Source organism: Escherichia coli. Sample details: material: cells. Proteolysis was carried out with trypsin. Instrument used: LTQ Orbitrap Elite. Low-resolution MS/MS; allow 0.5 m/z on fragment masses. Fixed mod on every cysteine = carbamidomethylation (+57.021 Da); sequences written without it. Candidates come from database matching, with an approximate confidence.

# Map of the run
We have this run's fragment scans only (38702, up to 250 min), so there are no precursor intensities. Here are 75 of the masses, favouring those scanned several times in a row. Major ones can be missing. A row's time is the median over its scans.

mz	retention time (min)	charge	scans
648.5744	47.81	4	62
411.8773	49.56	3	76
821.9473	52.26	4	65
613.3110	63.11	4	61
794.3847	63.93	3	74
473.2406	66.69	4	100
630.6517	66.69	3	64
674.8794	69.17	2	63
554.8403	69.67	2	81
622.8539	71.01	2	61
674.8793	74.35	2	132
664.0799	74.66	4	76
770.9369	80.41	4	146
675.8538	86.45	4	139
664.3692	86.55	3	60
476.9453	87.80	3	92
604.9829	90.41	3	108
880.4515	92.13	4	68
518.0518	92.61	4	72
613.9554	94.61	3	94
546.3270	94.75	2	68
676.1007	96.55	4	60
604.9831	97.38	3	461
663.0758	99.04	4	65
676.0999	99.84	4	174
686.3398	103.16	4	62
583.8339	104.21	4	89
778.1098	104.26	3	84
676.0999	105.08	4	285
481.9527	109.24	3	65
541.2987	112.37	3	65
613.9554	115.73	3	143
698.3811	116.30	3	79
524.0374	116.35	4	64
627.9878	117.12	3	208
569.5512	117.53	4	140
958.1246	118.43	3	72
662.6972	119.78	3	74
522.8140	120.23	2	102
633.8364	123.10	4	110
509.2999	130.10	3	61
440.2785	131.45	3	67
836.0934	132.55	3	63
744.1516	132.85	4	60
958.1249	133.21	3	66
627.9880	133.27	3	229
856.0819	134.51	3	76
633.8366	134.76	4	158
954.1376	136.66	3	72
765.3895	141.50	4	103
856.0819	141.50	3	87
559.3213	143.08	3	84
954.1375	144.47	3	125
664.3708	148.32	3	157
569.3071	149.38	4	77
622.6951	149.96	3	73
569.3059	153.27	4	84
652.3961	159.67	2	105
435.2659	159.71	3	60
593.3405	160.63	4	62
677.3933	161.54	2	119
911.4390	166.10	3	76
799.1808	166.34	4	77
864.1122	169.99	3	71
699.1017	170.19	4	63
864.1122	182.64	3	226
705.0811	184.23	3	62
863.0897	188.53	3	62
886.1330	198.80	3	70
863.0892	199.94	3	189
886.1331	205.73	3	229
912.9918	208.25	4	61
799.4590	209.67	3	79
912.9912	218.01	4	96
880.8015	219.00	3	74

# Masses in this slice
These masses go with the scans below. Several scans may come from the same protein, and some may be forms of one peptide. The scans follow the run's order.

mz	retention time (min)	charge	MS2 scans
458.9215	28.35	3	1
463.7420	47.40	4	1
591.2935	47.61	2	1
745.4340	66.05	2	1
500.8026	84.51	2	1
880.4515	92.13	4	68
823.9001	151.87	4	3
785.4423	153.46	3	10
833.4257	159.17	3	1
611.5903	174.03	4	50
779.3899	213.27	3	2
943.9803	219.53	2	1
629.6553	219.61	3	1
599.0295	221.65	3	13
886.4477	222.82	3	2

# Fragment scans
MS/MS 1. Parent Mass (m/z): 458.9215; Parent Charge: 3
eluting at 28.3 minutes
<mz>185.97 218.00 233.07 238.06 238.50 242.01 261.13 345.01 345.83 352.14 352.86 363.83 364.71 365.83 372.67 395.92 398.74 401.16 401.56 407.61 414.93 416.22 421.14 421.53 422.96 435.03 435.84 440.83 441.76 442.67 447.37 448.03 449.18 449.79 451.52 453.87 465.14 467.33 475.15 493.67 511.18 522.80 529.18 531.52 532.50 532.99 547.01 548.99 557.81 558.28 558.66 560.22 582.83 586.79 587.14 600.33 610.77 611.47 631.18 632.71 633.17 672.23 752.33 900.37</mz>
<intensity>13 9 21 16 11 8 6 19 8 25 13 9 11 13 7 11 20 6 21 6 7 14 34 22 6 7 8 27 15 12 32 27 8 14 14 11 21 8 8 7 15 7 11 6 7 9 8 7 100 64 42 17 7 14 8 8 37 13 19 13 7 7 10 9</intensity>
Proposed sequence: LFGKPEIDGSRR - 99%
From: Formate-dependent phosphoribosylglycinamide formyltransferase (purT, Q8XCJ9)
Peak annotations: a2 233.07; b2 261.13; y6^2 352.14; y11^3 421.14; y8^2 465.14; y4 475.15; b10^2 522.80; y9^2 529.18; y10-H2O^2 548.99; y10^2 557.81; b6 672.23; b8 900.37

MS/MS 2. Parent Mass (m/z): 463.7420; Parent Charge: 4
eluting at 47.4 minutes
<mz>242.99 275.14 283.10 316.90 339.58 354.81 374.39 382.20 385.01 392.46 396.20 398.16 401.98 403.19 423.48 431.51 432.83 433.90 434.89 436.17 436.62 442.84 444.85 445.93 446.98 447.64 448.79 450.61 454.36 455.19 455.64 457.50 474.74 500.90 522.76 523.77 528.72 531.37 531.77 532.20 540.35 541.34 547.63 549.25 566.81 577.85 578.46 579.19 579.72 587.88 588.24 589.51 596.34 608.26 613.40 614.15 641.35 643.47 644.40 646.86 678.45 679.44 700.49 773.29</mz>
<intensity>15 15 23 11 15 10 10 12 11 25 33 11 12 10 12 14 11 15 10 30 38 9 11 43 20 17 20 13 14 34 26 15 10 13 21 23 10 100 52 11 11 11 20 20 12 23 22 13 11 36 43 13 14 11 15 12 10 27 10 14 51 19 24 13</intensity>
Proposed sequence: HQVALEINNSSFLHSR - 90%
From: Probable phosphatase YcdX (ycdX, Q8X9J6)
Peak annotations: b7^2 396.20; b4 436.17; y9^2 531.37; b5 549.25; y10^2 587.88; b6 678.45; b6 M+1 679.44

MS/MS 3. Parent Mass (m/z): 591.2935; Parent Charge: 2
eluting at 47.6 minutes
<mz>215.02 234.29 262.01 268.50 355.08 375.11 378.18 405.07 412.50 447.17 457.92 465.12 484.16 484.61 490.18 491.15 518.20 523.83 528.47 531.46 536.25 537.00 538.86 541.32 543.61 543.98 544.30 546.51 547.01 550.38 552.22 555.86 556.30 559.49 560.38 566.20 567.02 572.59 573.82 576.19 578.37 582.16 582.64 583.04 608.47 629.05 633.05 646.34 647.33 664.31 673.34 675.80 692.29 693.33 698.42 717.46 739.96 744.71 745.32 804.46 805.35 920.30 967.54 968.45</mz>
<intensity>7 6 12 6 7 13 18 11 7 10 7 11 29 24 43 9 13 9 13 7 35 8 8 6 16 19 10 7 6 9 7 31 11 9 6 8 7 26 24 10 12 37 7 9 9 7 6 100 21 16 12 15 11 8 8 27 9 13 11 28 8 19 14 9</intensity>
Proposed sequence: VDYSAGVDISR - 99%
From: Uncharacterized protein YphG (yphG, P76585)
Peak annotations: b2 215.02; y2 262.01; y3 375.11; b3 378.18; b4-H2O 447.17; b4 465.12; y4 490.18; y4 M+1 491.15; b5-H2O 518.20; b5 536.25; p-H2O^2 582.16; y6 646.34; y6 M+1 647.33; b7 692.29; y7 717.46; y8 804.46; y8 M+1 805.35; b9 920.30; y9 967.54; y9 M+1 968.45

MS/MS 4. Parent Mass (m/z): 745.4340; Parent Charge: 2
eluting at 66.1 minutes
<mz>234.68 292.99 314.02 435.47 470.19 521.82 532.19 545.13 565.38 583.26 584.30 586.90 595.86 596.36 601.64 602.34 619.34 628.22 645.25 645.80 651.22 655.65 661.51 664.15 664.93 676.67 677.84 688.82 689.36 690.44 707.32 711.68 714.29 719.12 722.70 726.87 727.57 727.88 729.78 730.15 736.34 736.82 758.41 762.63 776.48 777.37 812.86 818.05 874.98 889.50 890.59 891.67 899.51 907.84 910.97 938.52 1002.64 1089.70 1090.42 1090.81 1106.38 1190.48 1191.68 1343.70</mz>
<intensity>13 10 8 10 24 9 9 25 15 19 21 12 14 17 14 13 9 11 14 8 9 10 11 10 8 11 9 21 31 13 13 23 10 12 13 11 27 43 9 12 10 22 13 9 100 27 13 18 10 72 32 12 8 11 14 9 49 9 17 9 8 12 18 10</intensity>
Proposed sequence: ISVTSLISASAQGKK - 99%
From: USG-1 protein (usg, P08390)
Peak annotations: y12^2 595.86; y7 689.36; y7 M+1 690.44; p-H2O^2 736.34; y8 776.48; y8 M+1 777.37; y9 889.50; y9 M+1 890.59; y10 1002.64; y11 1089.70; b14 1343.70

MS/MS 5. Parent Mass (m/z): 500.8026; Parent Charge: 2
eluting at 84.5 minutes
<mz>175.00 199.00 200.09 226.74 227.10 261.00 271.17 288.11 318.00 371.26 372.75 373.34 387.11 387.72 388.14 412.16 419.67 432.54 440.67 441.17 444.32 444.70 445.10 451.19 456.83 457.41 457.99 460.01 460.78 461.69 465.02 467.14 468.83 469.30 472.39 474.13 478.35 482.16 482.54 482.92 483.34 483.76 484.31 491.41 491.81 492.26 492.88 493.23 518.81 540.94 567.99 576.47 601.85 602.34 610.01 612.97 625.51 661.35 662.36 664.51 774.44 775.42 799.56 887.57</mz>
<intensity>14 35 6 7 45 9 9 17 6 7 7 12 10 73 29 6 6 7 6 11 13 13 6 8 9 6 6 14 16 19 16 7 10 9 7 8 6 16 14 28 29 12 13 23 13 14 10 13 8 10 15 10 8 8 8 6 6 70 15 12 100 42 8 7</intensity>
Proposed sequence: LLICNVIR - 99%
From: Bifunctional aldehyde-alcohol dehydrogenase AdhE (adhE, P0A9Q8)
Peak annotations: y1 175.00; a2 199.00; b2 227.10; y2-NH3 271.17; y2 288.11; y3 387.11; y6^2 387.72; y7^2 444.32; b4-H2O 482.16; p-H2O^2 491.81; y5 661.35; y5 M+1 662.36; y6 774.44; y6 M+1 775.42; y7 887.57

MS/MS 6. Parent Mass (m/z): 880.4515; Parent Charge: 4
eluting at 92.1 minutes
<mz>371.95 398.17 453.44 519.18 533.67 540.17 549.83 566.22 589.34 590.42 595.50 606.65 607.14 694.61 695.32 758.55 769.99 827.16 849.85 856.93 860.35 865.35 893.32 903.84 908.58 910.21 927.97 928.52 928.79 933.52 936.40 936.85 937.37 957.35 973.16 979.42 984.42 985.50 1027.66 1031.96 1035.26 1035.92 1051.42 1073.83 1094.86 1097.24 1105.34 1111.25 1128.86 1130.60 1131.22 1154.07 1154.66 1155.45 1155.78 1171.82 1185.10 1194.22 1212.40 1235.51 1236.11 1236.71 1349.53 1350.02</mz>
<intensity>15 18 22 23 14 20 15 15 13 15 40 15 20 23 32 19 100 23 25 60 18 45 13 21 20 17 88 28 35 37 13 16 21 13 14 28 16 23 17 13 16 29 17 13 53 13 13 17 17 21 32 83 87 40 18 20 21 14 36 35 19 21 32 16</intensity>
Proposed sequence: not identified

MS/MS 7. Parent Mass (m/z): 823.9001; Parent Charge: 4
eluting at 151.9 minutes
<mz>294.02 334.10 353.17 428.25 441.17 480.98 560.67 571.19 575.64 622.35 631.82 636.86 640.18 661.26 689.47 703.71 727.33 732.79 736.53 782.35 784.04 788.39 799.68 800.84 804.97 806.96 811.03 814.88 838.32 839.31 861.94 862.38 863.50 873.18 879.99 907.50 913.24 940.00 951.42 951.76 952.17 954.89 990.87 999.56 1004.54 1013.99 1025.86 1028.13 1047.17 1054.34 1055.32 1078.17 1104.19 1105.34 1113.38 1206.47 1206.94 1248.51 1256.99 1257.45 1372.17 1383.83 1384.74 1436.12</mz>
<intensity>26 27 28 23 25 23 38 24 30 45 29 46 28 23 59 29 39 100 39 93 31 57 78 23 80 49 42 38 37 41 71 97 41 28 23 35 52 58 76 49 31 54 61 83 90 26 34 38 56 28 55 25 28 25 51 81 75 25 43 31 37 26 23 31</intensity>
Proposed sequence: APLAAQDITSTDEAWFIGQHLEQYHHASR - 90%
From: Uncharacterized protein YphG (yphG, P76585)
Peak annotations: b4 353.17; y9^2 571.19; y17^3 or y11^2 703.71; y20^3 804.97; y14^2 862.38; y15^2 954.89; y16^2 990.87; b19-H2O^2 999.56; y26^3 1004.54; y17^2 1055.32; y20^2 1206.47; y21-H2O^2 or y21-NH3^2 1248.51; y21^2 1256.99

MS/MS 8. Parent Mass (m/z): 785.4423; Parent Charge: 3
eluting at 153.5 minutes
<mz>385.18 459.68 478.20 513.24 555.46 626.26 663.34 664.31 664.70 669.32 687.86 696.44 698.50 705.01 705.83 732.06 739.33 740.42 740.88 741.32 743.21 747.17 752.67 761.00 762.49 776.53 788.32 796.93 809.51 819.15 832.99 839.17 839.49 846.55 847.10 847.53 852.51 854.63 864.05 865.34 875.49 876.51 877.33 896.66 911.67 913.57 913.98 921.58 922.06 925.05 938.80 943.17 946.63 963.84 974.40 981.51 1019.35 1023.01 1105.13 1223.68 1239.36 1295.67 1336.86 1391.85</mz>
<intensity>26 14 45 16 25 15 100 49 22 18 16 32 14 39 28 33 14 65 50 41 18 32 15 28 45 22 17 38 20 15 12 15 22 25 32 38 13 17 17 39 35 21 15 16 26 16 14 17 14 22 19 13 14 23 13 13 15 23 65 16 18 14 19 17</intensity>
Proposed sequence: AVQDVILKN[Deamidated]GALNAAIVGQPAYK - 80%; else AVQDVILKNGALN[Deamidated]AAIVGQPAYK - 15%
The doubt is over which residue is modified.
From: Bifunctional aldehyde-alcohol dehydrogenase AdhE (adhE, P0A9Q8)
Peak annotations (top candidate): y4 478.20; b5 513.24; b6 626.26; y6 663.34; y6 M+1 664.31; b13^2 669.32; b14^2 705.01; b7 739.33; b15^2 740.42; y7 762.49; b16^2 796.93; a8 839.49; b17^2 846.55; y17^2 865.34; y8 875.49; y8 M+1 876.51; y18^2 921.58; y9 946.63; b21^2 1023.01; b12 1223.68

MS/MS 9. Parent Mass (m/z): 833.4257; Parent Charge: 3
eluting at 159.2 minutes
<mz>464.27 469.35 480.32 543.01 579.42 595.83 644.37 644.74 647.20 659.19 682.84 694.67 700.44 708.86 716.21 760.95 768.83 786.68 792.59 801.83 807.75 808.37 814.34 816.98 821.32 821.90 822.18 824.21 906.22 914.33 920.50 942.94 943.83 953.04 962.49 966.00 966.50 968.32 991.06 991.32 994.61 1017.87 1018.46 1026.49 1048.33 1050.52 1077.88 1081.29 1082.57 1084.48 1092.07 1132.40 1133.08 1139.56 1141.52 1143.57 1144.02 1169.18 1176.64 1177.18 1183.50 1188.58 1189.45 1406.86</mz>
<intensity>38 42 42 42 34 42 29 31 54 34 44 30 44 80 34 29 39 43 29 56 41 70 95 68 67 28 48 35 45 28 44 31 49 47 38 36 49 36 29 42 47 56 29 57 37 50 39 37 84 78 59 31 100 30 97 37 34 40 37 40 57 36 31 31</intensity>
Proposed sequence: TKIDGNYGIILEVNCQTDFVAK - 99%
From: Elongation factor Ts (tsf, P0A6P3)
Peak annotations: y4 464.27; y5 579.42; b13^2 708.86; y13^2 768.83; b7 792.59; y7 808.37; b9 962.49; y8 968.32; b18^2 1017.87; y9 1082.57; b20^2 1141.52; b21^2 1176.64; b11 1188.58; b11 M+1 1189.45

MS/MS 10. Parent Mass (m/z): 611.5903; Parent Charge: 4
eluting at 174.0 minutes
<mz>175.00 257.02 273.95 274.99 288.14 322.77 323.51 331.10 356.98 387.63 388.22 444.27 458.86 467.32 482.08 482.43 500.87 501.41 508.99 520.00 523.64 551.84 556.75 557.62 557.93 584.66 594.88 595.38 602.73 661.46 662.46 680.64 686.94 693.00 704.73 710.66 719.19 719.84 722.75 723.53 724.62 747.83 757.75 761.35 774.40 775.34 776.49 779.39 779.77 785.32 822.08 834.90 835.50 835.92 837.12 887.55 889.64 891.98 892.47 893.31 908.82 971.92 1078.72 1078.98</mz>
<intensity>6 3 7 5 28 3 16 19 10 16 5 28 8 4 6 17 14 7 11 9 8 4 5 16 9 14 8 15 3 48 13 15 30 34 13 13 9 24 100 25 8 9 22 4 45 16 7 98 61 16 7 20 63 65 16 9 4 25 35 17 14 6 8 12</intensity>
Relative to scan 5, the neutral mass is about 1442.74 Da heavier. The peaks in common include that scan's y1, y2, y5, y6, y7 and y7^2.
Proposed sequence: LGSQFHIPHGLANALLICNVIR - 90%
From: Bifunctional aldehyde-alcohol dehydrogenase AdhE (adhE, P0A9Q8)
Peak annotations: y1 175.00; y2 288.14; y7^2 444.27; b14^3 482.08; y4 501.41; b15^3 520.00; b16^3 557.62; b17^3 595.38; y5 661.46; y5 M+1 662.46; b13^2 or y18^3 686.94; b14^2 722.75; y6 774.40; y6 M+1 775.34; b15^2 779.39; y15-H2O^2 822.08; b16^2 835.92; y7 887.55; b17^2 892.47; b18^2 971.92; b20^2 1078.98

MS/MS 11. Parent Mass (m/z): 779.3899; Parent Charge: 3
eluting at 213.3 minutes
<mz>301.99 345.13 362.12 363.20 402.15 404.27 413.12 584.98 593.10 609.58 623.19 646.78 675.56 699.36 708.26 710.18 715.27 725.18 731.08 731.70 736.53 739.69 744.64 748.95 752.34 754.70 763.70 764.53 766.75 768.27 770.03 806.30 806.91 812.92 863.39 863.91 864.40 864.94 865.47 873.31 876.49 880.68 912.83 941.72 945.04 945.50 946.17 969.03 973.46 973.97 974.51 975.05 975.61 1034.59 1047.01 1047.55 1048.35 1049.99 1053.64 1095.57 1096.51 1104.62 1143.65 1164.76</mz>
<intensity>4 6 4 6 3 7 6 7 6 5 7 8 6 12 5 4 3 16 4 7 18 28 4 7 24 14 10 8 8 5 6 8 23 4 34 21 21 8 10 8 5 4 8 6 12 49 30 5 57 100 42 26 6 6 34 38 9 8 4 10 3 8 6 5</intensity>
Proposed sequence: GANFGYDNLVVDM[Oxidation]LGFSIMKK at M+1 - 80%; else GANFGYDNLVVDMLGFSIM[Oxidation]KK at M+1 - 5%; else another sequence or form - 15%
The doubt is over which residue is modified.
From: 2-dehydro-3-deoxyphosphooctonate aldolase (kdsA, Q8XDE7)
Peak annotations (top candidate): b7-NH3 708.26; b7 725.18; y19^3 or y6-NH3 736.53; y13^2 748.95; b14^2 763.70; y15^2 863.39; y16^2 945.04; y17^2 973.97; y18^2 1047.01; y9-NH3 1053.64

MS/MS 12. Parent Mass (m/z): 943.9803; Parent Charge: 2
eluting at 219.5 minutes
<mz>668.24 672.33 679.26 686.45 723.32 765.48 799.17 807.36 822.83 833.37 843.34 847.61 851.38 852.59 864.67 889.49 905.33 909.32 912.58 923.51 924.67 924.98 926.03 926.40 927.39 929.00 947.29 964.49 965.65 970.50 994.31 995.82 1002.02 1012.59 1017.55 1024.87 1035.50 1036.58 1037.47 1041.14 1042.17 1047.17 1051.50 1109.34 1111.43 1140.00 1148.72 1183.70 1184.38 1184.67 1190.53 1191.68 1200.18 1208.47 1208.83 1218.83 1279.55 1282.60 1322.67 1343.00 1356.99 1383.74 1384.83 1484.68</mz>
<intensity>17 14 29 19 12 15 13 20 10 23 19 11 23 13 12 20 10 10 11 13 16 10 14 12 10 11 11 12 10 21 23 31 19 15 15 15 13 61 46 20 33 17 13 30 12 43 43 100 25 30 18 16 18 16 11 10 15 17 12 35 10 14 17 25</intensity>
Proposed sequence: AALFTTVM[Oxidation]PFIFNYVH - 90%
From: a variant or close relative of Uncharacterized protein YphG (yphG, P76585)
Peak annotations: y5 679.26; b7-H2O 686.45; b8-H2O 833.37; b8 851.38; y8 1036.58; y8 M+1 1037.47; y9 1183.70; b11-H2O 1190.53; b11-H2O M+1 1191.68; y10 1282.60; y11 1383.74; y12 1484.68

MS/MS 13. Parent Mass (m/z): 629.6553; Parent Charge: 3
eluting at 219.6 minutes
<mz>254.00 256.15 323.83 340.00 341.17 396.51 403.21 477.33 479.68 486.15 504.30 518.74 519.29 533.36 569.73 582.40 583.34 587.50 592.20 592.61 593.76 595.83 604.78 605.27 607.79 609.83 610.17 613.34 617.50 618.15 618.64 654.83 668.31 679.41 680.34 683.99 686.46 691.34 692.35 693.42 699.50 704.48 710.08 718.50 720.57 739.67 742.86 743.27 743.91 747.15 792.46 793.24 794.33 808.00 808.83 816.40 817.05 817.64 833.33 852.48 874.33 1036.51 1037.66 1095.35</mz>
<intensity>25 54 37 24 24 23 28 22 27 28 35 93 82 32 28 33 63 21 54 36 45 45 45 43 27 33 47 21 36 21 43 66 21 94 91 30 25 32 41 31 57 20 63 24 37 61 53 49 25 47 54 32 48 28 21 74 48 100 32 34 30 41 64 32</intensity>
Proposed sequence: AALFTTVM[Oxidation]PFIFNYVH - 99%
From: a variant or close relative of Uncharacterized protein YphG (yphG, P76585)
Peak annotations: b3 256.15; b4 403.21; b5-H2O 486.15; b5 504.30; y8^2 518.74; y9^2 592.20; b11^2 604.78; y5 679.41; b7-H2O 686.46; y11^2 692.35; b7 704.48; y12^2 742.86; y6 792.46; y13^2 816.40; y8 1036.51

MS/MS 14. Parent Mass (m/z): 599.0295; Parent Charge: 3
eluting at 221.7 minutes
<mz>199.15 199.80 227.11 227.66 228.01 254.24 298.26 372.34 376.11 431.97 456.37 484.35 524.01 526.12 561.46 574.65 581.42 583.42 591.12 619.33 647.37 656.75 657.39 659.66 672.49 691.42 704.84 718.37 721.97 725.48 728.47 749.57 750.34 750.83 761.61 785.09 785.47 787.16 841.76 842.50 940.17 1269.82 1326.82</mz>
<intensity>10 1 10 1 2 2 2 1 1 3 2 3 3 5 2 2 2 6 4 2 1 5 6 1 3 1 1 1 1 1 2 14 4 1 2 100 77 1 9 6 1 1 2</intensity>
Proposed sequence: LLAWLETLKAELGIPK - 90%
From: Bifunctional aldehyde-alcohol dehydrogenase AdhE (adhE, P0A9Q8)
Peak annotations: a2 199.15; b2 or y2-NH3 227.11; b4 484.35; y14^3 524.01; y11-H2O^2 591.12; y12^2 656.75; y13^2 749.57; y14^2 785.09; y15^2 841.76

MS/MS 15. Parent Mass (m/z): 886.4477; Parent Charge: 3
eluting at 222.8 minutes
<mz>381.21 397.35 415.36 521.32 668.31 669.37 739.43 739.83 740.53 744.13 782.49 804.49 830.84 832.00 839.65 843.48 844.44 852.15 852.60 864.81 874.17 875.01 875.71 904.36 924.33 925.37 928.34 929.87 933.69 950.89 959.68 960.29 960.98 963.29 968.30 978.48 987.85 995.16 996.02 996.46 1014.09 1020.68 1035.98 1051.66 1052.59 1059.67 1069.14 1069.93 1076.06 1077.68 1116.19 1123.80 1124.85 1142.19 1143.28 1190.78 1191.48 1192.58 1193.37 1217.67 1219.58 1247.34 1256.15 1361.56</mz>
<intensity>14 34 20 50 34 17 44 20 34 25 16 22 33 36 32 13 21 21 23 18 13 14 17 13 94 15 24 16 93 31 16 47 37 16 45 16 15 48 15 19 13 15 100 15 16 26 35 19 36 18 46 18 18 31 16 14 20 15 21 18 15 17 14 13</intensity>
Proposed sequence: TITVQDAAEFDWTQAQLAFFVAGK - 90%
From: USG-1 protein (usg, P08390)
Peak annotations: b4-H2O 397.35; b4 415.36; y5 521.32; y6 668.31; y6 M+1 669.37; y7 739.43; b13^2 739.83; b8-H2O or y14-H2O^2 782.49; b15^2 839.65; y8 852.60; y15^2 864.81; y16^2 929.87; b17-H2O^2 950.89; b17^2 960.29; y10 1051.66; b19^2 1069.14; b11 1191.48; b11 M+1 1192.58; b23-H2O^2 1247.34; b23^2 1256.15

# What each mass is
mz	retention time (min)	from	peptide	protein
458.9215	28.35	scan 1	LFGKPEIDGSRR	purT
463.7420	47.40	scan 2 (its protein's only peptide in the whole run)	HQVALEINNSSFLHSR	ycdX (rests on one peptide)
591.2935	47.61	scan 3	VDYSAGVDISR	yphG
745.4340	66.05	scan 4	ISVTSLISASAQGKK	usg
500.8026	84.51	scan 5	LLICNVIR	adhE
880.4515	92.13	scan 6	unknown	-
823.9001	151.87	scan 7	APLAAQDITSTDEAWFIGQHLEQYHHASR	yphG
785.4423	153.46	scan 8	AVQDVILKN[Deamidated]GALNAAIVGQPAYK (site uncertain)	adhE
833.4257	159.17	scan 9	TKIDGNYGIILEVNCQTDFVAK	tsf
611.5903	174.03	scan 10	LGSQFHIPHGLANALLICNVIR	adhE
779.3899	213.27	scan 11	GANFGYDNLVVDM[Oxidation]LGFSIMKK at M+1 (site uncertain)	kdsA
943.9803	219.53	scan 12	AALFTTVM[Oxidation]PFIFNYVH	a variant or close relative of yphG
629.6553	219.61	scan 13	AALFTTVM[Oxidation]PFIFNYVH	a variant or close relative of yphG
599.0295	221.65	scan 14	LLAWLETLKAELGIPK	adhE
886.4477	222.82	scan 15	TITVQDAAEFDWTQAQLAFFVAGK	usg

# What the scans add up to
- Scans 3, 7, 12 and 13: 3 peptides of Uncharacterized protein YphG (yphG, P76585) or of its close relatives.
- Scans 4 and 15: 2 peptides of USG-1 protein (usg, P08390). These scans cover residues 53-76 and 153-167 of its 337 residues.
- Scans 5, 8, 10 and 14: 4 peptides of Bifunctional aldehyde-alcohol dehydrogenase AdhE (adhE, P0A9Q8). These scans cover residues 281-303, 729-750 and 798-813 of its 891 residues.